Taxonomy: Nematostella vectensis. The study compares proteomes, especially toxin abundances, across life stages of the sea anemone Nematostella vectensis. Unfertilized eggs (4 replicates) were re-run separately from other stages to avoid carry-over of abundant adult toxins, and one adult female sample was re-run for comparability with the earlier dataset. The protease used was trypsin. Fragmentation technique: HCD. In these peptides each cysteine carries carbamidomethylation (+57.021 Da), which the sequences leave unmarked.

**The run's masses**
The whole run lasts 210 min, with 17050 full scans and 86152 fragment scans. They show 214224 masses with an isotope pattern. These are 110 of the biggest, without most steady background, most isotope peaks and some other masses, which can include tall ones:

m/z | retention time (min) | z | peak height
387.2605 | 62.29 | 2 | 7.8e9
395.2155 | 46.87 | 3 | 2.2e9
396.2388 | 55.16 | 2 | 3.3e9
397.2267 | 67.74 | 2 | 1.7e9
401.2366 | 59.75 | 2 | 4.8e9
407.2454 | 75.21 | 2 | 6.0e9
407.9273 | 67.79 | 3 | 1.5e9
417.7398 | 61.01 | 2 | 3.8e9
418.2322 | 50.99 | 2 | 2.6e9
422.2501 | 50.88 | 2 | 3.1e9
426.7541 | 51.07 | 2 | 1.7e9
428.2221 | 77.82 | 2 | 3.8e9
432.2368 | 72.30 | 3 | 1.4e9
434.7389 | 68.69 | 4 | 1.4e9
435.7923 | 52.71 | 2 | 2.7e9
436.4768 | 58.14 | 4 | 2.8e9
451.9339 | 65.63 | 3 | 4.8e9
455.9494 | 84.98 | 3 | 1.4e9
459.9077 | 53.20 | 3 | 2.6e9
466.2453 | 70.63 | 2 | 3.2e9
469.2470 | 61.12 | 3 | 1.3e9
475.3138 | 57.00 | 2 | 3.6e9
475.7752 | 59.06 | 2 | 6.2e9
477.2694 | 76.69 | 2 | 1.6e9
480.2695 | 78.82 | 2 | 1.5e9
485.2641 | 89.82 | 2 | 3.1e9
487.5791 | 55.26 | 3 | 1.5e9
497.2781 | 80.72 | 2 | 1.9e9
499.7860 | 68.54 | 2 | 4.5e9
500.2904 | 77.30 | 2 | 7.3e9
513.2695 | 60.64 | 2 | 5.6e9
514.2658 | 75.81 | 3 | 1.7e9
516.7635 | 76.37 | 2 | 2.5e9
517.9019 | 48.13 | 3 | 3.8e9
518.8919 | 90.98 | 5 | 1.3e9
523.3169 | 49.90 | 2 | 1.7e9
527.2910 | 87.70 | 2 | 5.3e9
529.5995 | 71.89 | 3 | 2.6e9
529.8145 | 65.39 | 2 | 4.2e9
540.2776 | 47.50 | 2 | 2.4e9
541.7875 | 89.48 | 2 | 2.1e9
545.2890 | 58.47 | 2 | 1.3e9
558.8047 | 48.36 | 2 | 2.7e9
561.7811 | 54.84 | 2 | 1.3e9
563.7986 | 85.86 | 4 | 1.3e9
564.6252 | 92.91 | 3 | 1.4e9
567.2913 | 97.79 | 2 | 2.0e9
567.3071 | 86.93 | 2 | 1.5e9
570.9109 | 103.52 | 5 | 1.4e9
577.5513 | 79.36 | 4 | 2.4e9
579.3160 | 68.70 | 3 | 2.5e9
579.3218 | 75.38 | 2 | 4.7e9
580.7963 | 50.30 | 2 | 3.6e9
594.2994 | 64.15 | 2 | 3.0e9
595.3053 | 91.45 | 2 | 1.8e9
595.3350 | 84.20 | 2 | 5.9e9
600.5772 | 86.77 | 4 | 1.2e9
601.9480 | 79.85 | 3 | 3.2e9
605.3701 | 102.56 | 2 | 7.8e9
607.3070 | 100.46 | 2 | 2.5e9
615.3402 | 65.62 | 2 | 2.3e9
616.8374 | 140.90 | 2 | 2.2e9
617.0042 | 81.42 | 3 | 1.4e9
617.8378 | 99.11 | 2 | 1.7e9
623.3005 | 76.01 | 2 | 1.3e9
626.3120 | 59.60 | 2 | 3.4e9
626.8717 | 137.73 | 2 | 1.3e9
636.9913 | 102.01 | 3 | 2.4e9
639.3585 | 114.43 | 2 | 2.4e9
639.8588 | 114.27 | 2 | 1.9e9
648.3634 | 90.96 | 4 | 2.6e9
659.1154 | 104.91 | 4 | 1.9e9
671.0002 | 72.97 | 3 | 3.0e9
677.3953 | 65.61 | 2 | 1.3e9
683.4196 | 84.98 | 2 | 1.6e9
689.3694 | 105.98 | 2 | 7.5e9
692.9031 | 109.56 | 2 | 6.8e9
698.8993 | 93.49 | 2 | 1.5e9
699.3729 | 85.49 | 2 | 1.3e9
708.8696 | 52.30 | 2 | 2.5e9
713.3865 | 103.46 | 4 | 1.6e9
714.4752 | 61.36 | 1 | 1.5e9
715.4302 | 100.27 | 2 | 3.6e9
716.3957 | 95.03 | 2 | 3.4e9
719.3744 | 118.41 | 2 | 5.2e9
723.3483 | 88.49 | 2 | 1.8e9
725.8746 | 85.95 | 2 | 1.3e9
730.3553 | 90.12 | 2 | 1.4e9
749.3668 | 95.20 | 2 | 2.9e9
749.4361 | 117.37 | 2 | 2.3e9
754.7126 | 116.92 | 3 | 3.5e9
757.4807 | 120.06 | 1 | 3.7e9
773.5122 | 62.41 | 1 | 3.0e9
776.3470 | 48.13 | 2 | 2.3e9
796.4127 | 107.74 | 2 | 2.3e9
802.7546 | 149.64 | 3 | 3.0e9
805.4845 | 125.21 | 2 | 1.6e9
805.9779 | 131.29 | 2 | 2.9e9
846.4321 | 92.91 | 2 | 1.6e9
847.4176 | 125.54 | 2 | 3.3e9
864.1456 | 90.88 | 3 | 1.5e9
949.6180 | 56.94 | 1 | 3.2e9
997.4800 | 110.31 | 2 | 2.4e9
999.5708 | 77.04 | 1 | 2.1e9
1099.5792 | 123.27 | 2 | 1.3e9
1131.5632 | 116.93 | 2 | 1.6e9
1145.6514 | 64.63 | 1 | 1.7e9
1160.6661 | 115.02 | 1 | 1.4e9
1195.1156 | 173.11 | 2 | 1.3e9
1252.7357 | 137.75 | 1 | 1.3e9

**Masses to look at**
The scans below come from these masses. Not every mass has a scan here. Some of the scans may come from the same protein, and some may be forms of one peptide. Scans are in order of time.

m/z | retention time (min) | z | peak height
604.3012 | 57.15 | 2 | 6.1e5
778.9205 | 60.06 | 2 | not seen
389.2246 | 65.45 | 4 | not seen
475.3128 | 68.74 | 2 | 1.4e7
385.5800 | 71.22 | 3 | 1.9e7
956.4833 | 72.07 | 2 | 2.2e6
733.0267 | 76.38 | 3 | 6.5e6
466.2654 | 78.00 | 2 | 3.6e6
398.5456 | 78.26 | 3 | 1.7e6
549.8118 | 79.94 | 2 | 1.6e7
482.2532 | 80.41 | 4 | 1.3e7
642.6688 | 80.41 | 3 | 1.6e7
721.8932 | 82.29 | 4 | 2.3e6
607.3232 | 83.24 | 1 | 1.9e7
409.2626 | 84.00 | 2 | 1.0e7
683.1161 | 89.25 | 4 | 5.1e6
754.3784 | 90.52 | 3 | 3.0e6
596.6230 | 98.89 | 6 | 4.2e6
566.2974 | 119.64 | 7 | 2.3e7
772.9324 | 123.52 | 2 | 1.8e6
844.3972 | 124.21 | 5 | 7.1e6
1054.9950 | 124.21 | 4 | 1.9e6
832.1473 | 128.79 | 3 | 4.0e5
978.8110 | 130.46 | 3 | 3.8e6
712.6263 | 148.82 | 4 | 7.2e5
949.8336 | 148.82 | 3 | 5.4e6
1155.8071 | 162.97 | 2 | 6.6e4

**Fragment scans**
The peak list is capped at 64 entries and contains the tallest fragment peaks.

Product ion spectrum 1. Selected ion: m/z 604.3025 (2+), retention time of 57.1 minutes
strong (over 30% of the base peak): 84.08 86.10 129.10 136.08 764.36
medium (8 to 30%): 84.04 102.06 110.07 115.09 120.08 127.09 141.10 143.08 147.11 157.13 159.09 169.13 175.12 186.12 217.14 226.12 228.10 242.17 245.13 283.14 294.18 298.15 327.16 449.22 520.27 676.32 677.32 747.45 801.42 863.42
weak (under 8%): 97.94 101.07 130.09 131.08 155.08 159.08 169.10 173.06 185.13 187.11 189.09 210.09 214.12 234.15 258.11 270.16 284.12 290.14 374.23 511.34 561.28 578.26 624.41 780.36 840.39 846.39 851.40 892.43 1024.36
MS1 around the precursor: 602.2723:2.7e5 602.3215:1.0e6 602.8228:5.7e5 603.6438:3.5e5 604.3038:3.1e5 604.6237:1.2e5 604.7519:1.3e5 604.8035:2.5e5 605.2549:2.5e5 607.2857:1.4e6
Peak annotations: nothing assigned
Call: not identified

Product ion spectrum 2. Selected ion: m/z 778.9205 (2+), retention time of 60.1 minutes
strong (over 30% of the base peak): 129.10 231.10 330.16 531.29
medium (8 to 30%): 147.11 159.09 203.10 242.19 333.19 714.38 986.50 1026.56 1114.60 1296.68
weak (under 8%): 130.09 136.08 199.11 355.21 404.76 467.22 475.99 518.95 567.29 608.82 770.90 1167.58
Peak annotations:
147.11 y1
333.19 y2
531.29 y4
986.50 y8
1114.60 y9
231.10 b2
330.16 b3
1026.56 b9
129.10 y1-18
130.09 y1-17
203.10 a2
199.11 int. PT
242.19 int. IK
159.09 imm. W
Call: TEVIKNNLNPTWK (prob. 90%)

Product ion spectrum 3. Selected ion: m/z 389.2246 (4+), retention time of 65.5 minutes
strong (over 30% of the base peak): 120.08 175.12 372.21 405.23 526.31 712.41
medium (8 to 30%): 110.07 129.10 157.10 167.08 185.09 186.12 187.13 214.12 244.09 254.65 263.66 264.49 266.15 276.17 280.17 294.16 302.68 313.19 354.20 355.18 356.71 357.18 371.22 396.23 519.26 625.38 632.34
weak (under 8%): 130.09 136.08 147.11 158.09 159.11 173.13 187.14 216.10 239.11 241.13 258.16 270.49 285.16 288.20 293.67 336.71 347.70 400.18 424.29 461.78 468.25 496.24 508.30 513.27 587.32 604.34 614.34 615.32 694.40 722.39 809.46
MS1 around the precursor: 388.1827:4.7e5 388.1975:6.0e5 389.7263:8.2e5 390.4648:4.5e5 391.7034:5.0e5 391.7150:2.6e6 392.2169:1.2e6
Peak annotations:
175.12 y1
288.20 y2
526.31 y4
263.66 y4(2+)
625.38 y5
313.19 y5(2+)
712.41 y6
356.71 y6(2+)
809.46 y7
405.23 y7(2+)
270.49 y7(3+)
461.78 y8(2+)
276.17 b2
519.26 b4
632.34 b5
158.09 y1-17
186.12 y3-18(2+)
508.30 y4-18
254.65 y4-18(2+)
694.40 y6-18
347.70 y6-18(2+)
396.23 y7-18(2+)
258.16 b2-18
372.21 b3-18
615.32 b5-17
604.34 a5
157.10 int. PS-28
167.08 int. PS-18
185.09 int. PS
216.10 int. NE-28
239.11 int. HT
244.09 int. NE
357.18 int. NEL
110.07 imm. H
120.08 imm. F
Call: FKNELLPSVHTLR (prob. 99%)

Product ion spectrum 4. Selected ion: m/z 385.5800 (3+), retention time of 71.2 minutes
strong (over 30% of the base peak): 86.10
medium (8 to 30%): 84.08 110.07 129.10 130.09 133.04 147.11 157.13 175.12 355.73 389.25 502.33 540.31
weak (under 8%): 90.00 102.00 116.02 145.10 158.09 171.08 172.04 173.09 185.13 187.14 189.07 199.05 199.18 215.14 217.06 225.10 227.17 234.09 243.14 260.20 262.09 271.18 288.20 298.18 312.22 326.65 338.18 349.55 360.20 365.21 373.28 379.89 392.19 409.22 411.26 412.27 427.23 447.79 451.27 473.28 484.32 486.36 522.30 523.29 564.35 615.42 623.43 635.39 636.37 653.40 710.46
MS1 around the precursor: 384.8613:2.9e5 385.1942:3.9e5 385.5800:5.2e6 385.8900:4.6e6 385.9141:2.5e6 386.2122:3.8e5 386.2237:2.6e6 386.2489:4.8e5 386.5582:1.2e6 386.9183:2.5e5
Peak annotations:
175.12 y1
288.20 y2
389.25 y3
502.33 y4
615.42 y5
243.14 b2
427.23 b4
540.31 b5
653.40 b6
158.09 y1-17
271.18 y2-17
484.32 y4-18
447.79 y8-18(2+)
409.22 b4-18
522.30 b5-18
523.29 b5-17
635.39 b6-18
636.37 b6-17
187.14 int. LT-28
199.18 int. LL-28
215.14 int. LT
227.17 int. LL
298.18 int. PSL
411.26 int. PSLL
84.08 imm. K-17
86.10 imm. L/I
Call: KNPSLLLTLR (prob. 99%)

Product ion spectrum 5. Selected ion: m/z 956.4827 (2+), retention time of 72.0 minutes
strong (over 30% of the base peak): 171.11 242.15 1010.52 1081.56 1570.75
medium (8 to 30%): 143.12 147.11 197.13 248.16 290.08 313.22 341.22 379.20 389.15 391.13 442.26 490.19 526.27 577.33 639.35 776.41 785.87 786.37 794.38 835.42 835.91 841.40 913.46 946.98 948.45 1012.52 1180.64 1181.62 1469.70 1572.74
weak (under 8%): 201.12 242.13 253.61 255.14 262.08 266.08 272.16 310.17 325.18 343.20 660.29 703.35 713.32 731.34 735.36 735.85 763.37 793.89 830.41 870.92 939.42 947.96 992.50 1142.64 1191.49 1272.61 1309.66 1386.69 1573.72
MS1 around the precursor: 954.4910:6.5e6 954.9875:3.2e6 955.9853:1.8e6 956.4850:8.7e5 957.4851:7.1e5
Peak annotations:
147.11 y1
248.16 y2
379.20 y3
526.27 y4
639.35 y5
776.41 y6
913.46 y7
1010.52 y8
1081.56 y9
1180.64 y10
1309.66 y11
1469.70 y12
735.36 y12(2+)
1570.75 y13
785.87 y13(2+)
835.42 y14(2+)
870.92 y15(2+)
171.11 b2
242.15 b3
341.22 b4
442.26 b5
731.34 b7
830.41 b8
1272.61 b12
992.50 y8-18
713.32 b7-18
143.12 a2
313.22 a4
946.98 parent-18(2+)
201.12 int. VT
262.08 int. TC
290.08 int. CE
389.15 int. CEV
391.13 int. TCE
490.19 int. VTCE
763.37 int. PHHLFM
786.37 y13(2+)+i
835.91 y14(2+)+i
Call: GLAVTCEVAPHHLFMTK as its M+1 isotope (prob. 99%)

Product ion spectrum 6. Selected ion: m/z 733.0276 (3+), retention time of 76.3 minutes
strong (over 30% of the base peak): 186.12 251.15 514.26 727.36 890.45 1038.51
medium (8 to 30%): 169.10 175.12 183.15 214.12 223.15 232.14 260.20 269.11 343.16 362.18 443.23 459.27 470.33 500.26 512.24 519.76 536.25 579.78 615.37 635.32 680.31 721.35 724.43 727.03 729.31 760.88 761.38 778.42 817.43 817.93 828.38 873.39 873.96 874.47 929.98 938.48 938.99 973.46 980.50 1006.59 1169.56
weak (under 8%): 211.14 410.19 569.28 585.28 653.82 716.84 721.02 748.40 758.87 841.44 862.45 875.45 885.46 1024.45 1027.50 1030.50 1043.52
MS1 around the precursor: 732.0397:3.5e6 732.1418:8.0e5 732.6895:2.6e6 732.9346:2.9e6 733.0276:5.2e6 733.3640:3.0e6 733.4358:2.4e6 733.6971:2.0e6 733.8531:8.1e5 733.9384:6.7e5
Peak annotations:
175.12 y1
232.14 y2
569.28 y5
729.31 y6
828.38 y7
1038.51 y9
519.76 y9(2+)
1169.56 y10
585.28 y10(2+)
653.82 y11(2+)
758.87 y13(2+)
973.46 y16(2+)
251.15 b2
680.31 b5
890.45 b7
1027.50 b8
514.26 b8(2+)
579.78 b9(2+)
362.18 b3-18
223.15 a2
862.45 a7
183.15 int. PL-28
211.14 int. PL
269.11 int. HM
Call: HLENWPLHMPIVCHAEGR as its M+1 isotope (prob. 99%)

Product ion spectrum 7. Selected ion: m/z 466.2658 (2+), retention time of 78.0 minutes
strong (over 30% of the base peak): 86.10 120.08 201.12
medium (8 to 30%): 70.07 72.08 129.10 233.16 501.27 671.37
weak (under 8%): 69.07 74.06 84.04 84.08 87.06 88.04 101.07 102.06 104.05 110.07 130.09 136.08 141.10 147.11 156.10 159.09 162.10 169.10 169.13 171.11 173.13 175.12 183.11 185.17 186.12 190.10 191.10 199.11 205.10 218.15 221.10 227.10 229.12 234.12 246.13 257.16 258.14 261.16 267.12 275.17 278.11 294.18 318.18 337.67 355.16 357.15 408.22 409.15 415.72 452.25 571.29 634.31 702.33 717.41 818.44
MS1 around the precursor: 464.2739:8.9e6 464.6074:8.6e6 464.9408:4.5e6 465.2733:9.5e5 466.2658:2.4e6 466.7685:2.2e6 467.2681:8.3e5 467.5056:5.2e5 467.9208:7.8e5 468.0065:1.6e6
Peak annotations:
147.11 y1
275.17 y2
501.27 y4
671.37 y6
818.44 y7
261.16 b2
318.18 b3
129.10 y1-18
130.09 y1-17
257.16 y2-18
258.14 y2-17
233.16 a2
171.11 int. GL
199.11 int. PE-28
205.10 int. FG
227.10 int. PE
355.16 int. PEQ
70.07 imm. P
84.04 imm. E-18
84.08 imm. K-17
86.10 imm. L/I
101.07 imm. Q
102.06 imm. E
120.08 imm. F
Call: IFGLPEQK (prob. 99%)

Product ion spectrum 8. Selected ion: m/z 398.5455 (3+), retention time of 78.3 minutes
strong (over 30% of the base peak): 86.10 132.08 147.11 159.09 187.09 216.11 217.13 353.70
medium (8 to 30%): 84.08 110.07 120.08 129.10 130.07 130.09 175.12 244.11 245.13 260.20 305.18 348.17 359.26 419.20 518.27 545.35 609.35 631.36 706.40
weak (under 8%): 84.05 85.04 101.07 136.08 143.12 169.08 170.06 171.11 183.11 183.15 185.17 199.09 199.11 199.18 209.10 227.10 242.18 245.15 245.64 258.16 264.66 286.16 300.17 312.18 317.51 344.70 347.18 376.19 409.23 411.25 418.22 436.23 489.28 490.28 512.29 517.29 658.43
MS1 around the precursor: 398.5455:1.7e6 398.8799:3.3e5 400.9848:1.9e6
Peak annotations:
175.12 y1
312.18 y2
411.25 y3
512.29 y4
609.35 y5
305.18 y5(2+)
706.40 y6
353.70 y6(2+)
317.51 y8(3+)
244.11 b2
344.70 y6-18(2+)
216.11 a2
110.07 imm. H
120.08 imm. F
159.09 imm. W
Call: GWPFPPTVHR (prob. 99%)

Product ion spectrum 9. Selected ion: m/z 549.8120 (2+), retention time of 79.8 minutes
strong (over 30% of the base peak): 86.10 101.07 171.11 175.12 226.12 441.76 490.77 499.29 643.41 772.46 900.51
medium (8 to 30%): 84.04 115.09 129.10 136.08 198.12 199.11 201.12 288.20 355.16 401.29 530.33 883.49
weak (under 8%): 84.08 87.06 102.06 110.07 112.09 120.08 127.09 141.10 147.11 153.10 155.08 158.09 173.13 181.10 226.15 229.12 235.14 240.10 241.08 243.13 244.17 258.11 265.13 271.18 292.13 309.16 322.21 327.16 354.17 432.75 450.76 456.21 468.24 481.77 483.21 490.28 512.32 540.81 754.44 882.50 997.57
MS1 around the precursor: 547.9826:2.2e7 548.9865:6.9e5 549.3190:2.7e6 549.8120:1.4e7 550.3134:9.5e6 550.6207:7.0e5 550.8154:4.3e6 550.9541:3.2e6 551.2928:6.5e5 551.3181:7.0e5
Peak annotations:
175.12 y1
288.20 y2
401.29 y3
530.33 y4
643.41 y5
322.21 y5(2+)
772.46 y6
900.51 y7
450.76 y7(2+)
997.57 y8
499.29 y8(2+)
199.11 b2
327.16 b3
456.21 b4
158.09 y1-17
271.18 y2-17
512.32 y4-18
754.44 y6-18
882.50 y7-18
883.49 y7-17
441.76 y7-18(2+)
490.28 y8-18(2+)
490.77 y8-17(2+)
181.10 b2-18
309.16 b3-18
171.11 a2
540.81 parent-18(2+)
198.12 int. PQ-28
226.12 int. PQ
240.10 int. QE-18
243.13 int. EL
258.11 int. QE
355.16 int. PQE
468.24 int. PQEL
84.04 imm. E-18
86.10 imm. L/I
101.07 imm. Q
102.06 imm. E
112.09 imm. R-17
Call: TPQELELLR (prob. 99%)

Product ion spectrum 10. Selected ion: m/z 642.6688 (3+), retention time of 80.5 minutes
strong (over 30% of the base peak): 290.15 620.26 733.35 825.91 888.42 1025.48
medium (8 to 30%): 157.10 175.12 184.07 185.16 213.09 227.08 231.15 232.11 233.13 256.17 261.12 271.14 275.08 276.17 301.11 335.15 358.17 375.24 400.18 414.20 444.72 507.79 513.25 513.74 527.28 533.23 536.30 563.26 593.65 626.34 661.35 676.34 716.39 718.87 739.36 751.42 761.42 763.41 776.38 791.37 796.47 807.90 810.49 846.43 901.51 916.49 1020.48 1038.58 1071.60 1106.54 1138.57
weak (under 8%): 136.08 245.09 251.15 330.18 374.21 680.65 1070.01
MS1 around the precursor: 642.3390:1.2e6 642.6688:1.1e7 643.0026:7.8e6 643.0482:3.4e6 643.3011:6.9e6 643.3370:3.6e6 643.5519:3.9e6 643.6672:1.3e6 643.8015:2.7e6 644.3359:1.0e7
Peak annotations:
175.12 y1
335.15 y2
563.26 y4
676.34 y5
791.37 y6
888.42 y7
444.72 y7(2+)
1025.48 y8
513.25 y8(2+)
1138.57 y9
626.34 y10(2+)
718.87 y12(2+)
776.38 y13(2+)
825.91 y14(2+)
593.65 y15(3+)
276.17 b2
375.24 b3
901.51 b8
1038.58 b9
213.09 int. PD
251.15 int. LH
301.11 int. DNA
400.18 int. VDNA
414.20 int. DNAI
Call: FKVDNAILHPDIVECR (prob. 99%)
Further peaks fit a co-eluting peptide: GVNCVDYFHGGEKPYLISGADDR/4 at m/z 643.05, with b2 157.10, b3 271.14, y2 290.15, y5 533.23, y6 620.26, y7 733.35, y8 846.43, y10 1106.54

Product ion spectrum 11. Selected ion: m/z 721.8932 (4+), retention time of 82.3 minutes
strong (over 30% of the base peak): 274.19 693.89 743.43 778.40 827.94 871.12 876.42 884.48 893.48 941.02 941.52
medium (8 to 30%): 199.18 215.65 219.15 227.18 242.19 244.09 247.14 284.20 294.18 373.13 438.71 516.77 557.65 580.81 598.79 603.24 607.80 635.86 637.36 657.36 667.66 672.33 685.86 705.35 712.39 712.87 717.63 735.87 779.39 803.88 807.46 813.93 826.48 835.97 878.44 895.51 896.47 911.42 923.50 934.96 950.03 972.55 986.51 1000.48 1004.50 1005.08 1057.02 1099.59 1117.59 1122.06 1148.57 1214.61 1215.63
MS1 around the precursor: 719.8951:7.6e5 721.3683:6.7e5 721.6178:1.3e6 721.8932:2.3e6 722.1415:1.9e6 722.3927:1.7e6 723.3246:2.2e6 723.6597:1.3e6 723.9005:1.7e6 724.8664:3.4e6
Peak annotations:
274.19 y2
876.42 y8
438.71 y8(2+)
1117.59 y10
685.86 b12(2+)
778.40 b14(2+)
827.94 b15(2+)
884.48 b16(2+)
941.02 b17(2+)
871.12 b24(3+)
986.51 y9-18
1099.59 y10-18
1122.06 y21-18(2+)
717.63 parent-17(4+)
603.24 int. PGFGED
941.52 b17(2+)+i
Call: RVVLRGETACIDGQVLLKPGFGEDVR (prob. 90%)

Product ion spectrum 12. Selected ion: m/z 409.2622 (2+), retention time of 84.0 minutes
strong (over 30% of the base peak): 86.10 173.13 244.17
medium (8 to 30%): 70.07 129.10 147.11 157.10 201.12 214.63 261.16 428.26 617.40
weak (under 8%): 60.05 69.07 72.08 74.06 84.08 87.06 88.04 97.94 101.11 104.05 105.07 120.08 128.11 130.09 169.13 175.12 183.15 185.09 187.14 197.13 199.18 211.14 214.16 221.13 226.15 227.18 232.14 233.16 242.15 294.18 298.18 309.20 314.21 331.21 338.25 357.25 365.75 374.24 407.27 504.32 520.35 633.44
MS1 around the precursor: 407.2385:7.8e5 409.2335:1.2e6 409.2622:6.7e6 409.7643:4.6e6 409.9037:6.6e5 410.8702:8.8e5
Peak annotations:
147.11 y1
244.17 y2
357.25 y3
504.32 y4
617.40 y5
309.20 y5(2+)
365.75 y6(2+)
201.12 b2
314.21 b3
129.10 y1-18
130.09 y1-17
226.15 y2-18
60.05 a1
173.13 a2
183.15 int. IP-28
199.18 int. IL-28
211.14 int. IP
227.18 int. IL
233.16 int. LF-28
261.16 int. LF
374.24 int. ILF
70.07 imm. P
84.08 imm. K-17
86.10 imm. L/I
101.11 imm. K
120.08 imm. F
Call: SILFIPK (prob. 99%)

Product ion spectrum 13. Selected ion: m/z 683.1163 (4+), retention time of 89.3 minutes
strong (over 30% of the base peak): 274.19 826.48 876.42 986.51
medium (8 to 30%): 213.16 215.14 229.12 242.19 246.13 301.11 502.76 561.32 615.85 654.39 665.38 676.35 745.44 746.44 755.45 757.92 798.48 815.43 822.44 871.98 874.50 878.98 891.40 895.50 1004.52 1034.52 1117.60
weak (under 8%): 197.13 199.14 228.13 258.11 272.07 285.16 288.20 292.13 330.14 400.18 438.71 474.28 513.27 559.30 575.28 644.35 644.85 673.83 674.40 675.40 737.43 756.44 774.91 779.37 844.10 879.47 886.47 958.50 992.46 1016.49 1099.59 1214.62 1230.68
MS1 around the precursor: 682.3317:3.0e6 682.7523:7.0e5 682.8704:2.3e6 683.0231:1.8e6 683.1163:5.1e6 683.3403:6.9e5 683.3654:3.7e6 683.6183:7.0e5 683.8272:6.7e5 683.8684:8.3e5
Peak annotations:
274.19 y2
575.28 y5
779.37 y7
876.42 y8
438.71 y8(2+)
1004.52 y9
502.76 y9(2+)
1117.60 y10
559.30 y10(2+)
1230.68 y11
615.85 y11(2+)
665.38 y12(2+)
757.92 y14(2+)
815.43 y15(2+)
871.98 y16(2+)
844.10 y23(3+)
199.14 b2
654.39 b6
755.45 b7
826.48 b8
986.51 b9
1099.59 b10
1214.62 b11
737.43 b7-18
798.48 a8
213.16 int. VL
228.13 int. QV
229.12 int. ID
242.19 int. LK
285.16 int. GQV
301.11 int. DGQ
400.18 int. DGQV
Call: VVLRGETACIDGQVLLKPGFGEDVR as its M+1 isotope (prob. 99%)

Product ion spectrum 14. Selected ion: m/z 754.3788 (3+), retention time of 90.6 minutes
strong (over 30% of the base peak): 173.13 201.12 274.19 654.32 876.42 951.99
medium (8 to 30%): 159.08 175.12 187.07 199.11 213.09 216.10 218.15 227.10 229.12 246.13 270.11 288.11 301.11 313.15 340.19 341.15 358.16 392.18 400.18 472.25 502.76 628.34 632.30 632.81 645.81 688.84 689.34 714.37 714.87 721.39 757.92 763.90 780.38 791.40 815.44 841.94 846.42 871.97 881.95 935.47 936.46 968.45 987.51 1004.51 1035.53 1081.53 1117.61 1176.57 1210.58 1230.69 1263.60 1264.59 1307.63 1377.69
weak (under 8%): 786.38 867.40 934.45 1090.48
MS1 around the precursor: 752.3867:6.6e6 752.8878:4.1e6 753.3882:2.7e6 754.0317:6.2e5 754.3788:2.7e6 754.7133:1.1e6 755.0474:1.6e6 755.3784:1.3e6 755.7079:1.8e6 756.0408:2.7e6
Compared with scan 11, this peptide measures about 623.43 Da lighter. Recurring here: that scan's y2, y8 and y10.
Peak annotations:
175.12 y1
274.19 y2
876.42 y8
1004.51 y9
502.76 y9(2+)
1117.61 y10
1230.69 y11
757.92 y14(2+)
815.44 y15(2+)
871.97 y16(2+)
951.99 y17(2+)
987.51 y18(2+)
187.07 b2
288.11 b3
270.11 b3-18
341.15 b4-18
159.08 a2
301.11 int. DGQ
400.18 int. DGQV
Call: GETACIDGQVLLKPGFGEDVR (prob. 98%)

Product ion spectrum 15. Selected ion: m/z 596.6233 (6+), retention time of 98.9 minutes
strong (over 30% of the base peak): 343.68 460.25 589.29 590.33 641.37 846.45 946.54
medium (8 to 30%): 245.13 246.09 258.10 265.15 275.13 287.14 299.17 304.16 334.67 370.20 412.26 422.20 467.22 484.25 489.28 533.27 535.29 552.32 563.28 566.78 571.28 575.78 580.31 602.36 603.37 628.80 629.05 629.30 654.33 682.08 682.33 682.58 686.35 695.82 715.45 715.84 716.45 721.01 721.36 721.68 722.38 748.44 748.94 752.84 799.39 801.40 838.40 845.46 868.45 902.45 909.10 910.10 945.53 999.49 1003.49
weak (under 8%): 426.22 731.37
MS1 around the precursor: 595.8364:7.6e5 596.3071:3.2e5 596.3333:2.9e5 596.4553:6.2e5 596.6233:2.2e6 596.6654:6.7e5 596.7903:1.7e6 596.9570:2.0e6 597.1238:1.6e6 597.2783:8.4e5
Peak annotations:
304.16 y2
460.25 y4
589.29 y5
686.35 y6
343.68 y6(2+)
275.13 b2
868.45 b7
999.49 b8
799.39 b14(2+)
533.27 b14(3+)
721.01 b19(3+)
909.10 b25(3+)
287.14 y2-17
571.28 y5-18
334.67 y6-18(2+)
370.20 b3-18
Call: HHIGYLFMPHGLGHFMGIDVHDVGGYPEGVER as its M+1 isotope (prob. 90%)

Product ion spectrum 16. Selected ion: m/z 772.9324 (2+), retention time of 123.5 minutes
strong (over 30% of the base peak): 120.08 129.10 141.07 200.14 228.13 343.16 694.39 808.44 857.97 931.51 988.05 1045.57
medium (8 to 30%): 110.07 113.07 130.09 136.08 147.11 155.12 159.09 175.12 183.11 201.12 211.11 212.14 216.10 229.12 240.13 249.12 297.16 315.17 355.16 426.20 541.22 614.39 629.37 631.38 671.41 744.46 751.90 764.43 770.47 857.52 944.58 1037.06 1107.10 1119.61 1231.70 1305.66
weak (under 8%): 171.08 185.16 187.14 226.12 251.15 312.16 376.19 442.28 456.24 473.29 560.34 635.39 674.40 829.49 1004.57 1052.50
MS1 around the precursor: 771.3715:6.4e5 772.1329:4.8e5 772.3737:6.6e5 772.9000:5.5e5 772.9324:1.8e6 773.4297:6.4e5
Peak annotations: nothing assigned
Call: unassigned

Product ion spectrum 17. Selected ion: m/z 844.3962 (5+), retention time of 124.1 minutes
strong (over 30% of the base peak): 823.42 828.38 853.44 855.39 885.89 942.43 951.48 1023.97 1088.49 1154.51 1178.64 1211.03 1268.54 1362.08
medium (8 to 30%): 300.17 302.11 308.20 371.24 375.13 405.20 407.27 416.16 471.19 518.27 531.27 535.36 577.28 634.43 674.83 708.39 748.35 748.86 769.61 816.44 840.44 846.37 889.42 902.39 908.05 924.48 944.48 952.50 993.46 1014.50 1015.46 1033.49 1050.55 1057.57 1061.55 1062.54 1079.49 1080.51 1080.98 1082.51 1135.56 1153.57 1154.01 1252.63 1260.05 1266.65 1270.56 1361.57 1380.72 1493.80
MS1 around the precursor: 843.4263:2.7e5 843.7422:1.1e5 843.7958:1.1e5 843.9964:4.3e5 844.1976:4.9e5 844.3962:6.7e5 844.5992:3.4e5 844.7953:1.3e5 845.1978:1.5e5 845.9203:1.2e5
Peak annotations:
405.20 y3
518.27 y4
853.44 y7
924.48 y8
1061.55 y9
531.27 y9(2+)
674.83 y12(2+)
748.35 y13(2+)
828.38 y14(2+)
885.89 y15(2+)
942.43 y16(2+)
1023.97 y17(2+)
1088.49 y18(2+)
1154.01 y19(2+)
1211.03 y20(2+)
1268.54 y21(2+)
1361.57 y22(2+)
908.05 y22(3+)
535.36 b5
634.43 b6
1178.64 b11
1380.72 b13
1493.80 b14
840.44 b15(2+)
1015.46 y17-17(2+)
1079.49 y18-18(2+)
308.20 b3-17
300.17 int. LW
302.11 int. WD
375.13 int. DQM
407.27 int. PPLV
416.16 int. WDN
748.86 y13(2+)+i
1154.51 y19(2+)+i
1362.08 y22(2+)+i
Call: VKPPLVTAEDQMALWDNMEYIDCFATDHAPHTIEEK as its M+3 isotope (prob. 99%)

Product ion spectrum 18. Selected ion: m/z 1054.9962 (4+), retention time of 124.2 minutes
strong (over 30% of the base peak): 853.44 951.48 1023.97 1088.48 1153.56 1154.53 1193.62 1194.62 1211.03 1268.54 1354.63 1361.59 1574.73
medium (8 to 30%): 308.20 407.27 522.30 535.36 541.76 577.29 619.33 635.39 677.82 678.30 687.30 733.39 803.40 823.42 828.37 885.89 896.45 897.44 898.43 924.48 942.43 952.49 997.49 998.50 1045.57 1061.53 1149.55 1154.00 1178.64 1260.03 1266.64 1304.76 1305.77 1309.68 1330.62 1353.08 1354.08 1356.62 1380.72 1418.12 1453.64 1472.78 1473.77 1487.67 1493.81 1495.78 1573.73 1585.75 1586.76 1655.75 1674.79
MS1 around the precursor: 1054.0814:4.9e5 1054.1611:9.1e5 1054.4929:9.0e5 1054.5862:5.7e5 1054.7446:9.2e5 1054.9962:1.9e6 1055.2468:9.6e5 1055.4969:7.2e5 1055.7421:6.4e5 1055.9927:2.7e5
Peak annotations:
619.33 y5
853.44 y7
924.48 y8
1061.53 y9
1655.75 y14
828.37 y14(2+)
885.89 y15(2+)
942.43 y16(2+)
1023.97 y17(2+)
1088.48 y18(2+)
1154.00 y19(2+)
1211.03 y20(2+)
1268.54 y21(2+)
1361.59 y22(2+)
1418.12 y23(2+)
1453.64 y24(2+)
535.36 b5
1178.64 b11
1309.68 b12
1380.72 b13
1493.81 b14
1260.03 y21-17(2+)
1353.08 y22-17(2+)
308.20 b3-17
407.27 int. PPLV
Call: VKPPLVTAEDQMALWDNMEYIDCFATDHAPHTIEEK as its M+2 isotope (prob. 90%)

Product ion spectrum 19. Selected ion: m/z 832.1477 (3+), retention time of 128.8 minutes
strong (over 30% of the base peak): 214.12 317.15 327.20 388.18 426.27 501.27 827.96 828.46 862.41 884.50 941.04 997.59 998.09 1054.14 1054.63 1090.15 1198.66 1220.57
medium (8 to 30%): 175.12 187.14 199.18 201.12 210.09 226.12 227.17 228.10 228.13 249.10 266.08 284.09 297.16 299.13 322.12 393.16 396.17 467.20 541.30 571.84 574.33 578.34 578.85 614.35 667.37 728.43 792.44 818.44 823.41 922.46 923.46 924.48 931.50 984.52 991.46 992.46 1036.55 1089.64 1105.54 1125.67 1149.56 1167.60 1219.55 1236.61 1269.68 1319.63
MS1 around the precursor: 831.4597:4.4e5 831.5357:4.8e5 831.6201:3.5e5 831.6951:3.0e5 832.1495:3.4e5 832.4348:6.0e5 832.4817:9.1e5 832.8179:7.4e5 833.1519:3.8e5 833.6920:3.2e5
Peak annotations:
175.12 y1
578.34 y10(2+)
792.44 y14(2+)
827.96 y15(2+)
884.50 y16(2+)
941.04 y17(2+)
997.59 y18(2+)
1054.14 y19(2+)
1089.64 y20(2+)
317.15 b3
388.18 b4
501.27 b5
614.35 b6
228.10 b2-18
299.13 b3-18
998.09 b19-18(2+)
578.85 y10(2+)+i
828.46 y15(2+)+i
1090.15 y20(2+)+i
Call: [+43.0058]-TTAAILLLAELADRPVHIAHVAR (prob. 40%)

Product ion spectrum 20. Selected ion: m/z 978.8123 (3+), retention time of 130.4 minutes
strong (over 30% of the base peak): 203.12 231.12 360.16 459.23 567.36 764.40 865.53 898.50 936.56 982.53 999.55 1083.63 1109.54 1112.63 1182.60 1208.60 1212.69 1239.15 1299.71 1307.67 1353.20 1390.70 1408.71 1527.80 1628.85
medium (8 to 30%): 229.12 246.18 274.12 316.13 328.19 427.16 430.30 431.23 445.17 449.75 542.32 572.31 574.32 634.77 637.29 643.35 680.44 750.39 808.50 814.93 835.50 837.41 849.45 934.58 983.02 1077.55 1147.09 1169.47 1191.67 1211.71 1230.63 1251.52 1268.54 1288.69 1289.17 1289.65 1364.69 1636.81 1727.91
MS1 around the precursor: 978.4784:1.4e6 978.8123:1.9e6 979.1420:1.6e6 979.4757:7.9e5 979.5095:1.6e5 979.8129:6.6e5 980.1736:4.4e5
Peak annotations:
574.32 y5
898.50 y8
449.75 y8(2+)
999.55 y9
1112.63 y10
1169.47 b9
1268.54 b10
982.53 y9-17
1251.52 b10-17
Call: FNTQEEYEQVFGSYVITPQVLNEAK as its M+1 isotope (prob. 90%)

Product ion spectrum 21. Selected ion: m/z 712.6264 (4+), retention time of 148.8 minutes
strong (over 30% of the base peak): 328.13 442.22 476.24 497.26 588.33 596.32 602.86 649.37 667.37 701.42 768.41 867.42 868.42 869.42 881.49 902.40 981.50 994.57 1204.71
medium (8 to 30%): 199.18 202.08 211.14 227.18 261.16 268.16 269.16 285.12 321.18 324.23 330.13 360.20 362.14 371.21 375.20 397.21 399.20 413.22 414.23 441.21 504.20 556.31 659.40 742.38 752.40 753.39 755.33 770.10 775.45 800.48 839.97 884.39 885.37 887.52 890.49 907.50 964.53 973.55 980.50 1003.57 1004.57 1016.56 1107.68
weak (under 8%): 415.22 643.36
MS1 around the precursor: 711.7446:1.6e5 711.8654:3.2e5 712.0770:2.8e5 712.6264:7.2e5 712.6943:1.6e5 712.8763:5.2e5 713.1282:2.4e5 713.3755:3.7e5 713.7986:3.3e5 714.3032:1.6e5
Peak annotations:
360.20 y3
497.26 y4
596.32 y5
667.37 y6
768.41 y7
881.49 y8
994.57 y9
1107.68 y10
1204.71 y11
602.86 y11(2+)
659.40 y12(2+)
775.45 y14(2+)
839.97 y15(2+)
973.55 y18(2+)
649.37 y18(3+)
202.08 b2
504.20 b5
755.33 b8
902.40 b9
887.52 y16-18(2+)
964.53 y18-18(2+)
285.12 b3-18
884.39 b9-18
885.37 b9-17
199.18 int. LL-28
211.14 int. LP
227.18 int. LL
268.16 int. PGL
324.23 int. LPL
362.14 int. ETM
397.21 int. PGLE
399.20 int. PPGF
Call: NSTNSPPGFPGLETMLPLLLTAVHQGR (prob. 99%)

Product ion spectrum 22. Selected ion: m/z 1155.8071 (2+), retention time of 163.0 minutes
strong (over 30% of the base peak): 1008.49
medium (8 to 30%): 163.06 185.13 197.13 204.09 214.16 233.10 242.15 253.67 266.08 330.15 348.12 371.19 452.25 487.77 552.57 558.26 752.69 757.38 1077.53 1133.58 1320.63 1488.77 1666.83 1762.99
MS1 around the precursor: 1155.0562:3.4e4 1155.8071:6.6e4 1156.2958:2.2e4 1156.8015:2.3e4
Peak annotations: nothing assigned
Call: not identified

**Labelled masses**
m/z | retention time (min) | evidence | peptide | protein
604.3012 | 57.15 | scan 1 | unknown | -
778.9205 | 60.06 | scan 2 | TEVIKNNLNPTWK | Copine-3 (A7S9X6)
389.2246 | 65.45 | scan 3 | FKNELLPSVHTLR | Multifunctional protein CAD (A7SF31)
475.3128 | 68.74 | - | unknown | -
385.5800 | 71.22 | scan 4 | KNPSLLLTLR | Xaa-Pro dipeptidase (A7RHF5)
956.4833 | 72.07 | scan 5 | GLAVTCEVAPHHLFMTK as its M+1 isotope | Multifunctional protein CAD (A7SF31)
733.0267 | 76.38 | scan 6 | HLENWPLHMPIVCHAEGR as its M+1 isotope | Multifunctional protein CAD (A7SF31)
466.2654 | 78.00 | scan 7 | IFGLPEQK | Multifunctional protein CAD (A7SF31)
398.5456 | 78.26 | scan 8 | GWPFPPTVHR | Multifunctional protein CAD (A7SF31)
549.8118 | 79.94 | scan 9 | TPQELELLR | Xaa-Pro dipeptidase (A7RHF5)
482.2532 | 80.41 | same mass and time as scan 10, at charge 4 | FKVDNAILHPDIVECR | Xaa-Pro dipeptidase (A7RHF5)
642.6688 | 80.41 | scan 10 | FKVDNAILHPDIVECR | Xaa-Pro dipeptidase (A7RHF5)
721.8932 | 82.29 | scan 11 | RVVLRGETACIDGQVLLKPGFGEDVR | Multifunctional protein CAD (A7SF31)
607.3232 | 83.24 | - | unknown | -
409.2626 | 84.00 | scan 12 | SILFIPK | Xaa-Pro dipeptidase (A7RHF5)
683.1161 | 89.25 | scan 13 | VVLRGETACIDGQVLLKPGFGEDVR as its M+1 isotope | Multifunctional protein CAD (A7SF31)
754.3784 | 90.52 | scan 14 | GETACIDGQVLLKPGFGEDVR | Multifunctional protein CAD (A7SF31)
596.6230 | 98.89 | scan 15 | HHIGYLFMPHGLGHFMGIDVHDVGGYPEGVER as its M+1 isotope | Xaa-Pro dipeptidase (A7RHF5)
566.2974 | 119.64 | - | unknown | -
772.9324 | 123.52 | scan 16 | unknown | -
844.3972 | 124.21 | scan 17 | VKPPLVTAEDQMALWDNMEYIDCFATDHAPHTIEEK as its M+3 isotope | Multifunctional protein CAD (A7SF31)
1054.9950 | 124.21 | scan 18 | VKPPLVTAEDQMALWDNMEYIDCFATDHAPHTIEEK as its M+2 isotope | Multifunctional protein CAD (A7SF31)
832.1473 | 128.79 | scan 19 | [+43.0058]-TTAAILLLAELADRPVHIAHVAR (only a guess) | Multifunctional protein CAD (A7SF31), if the peptide is right
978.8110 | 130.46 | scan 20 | FNTQEEYEQVFGSYVITPQVLNEAK as its M+1 isotope | Multifunctional protein CAD (A7SF31)
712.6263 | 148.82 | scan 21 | NSTNSPPGFPGLETMLPLLLTAVHQGR | Multifunctional protein CAD (A7SF31)
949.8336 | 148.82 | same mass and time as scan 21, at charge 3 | NSTNSPPGFPGLETMLPLLLTAVHQGR | Multifunctional protein CAD (A7SF31)
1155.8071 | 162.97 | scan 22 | unknown | -

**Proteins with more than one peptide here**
- Scans 3, 5, 6, 7, 8, 11, 13, 14, 17, 18, 20 and 21: 11 peptides of Multifunctional protein CAD (NEMVEDRAFT_v1g189113, A7SF31). These scans cover residues 1328-1340, 1586-1603, 1640-1656, 1669-1731, 1748-1755, 1794-1819, 1850-1859 and 2138-2162 of its 2213 residues. Scan 19 may belong here too.
- Scans 4, 9, 10, 12 and 15: 5 peptides of Xaa-Pro dipeptidase (NEMVEDRAFT_v1g236342, A7RHF5). These scans cover residues 93-99, 139-148, 169-184, 188-196 and 357-388 of its 501 residues.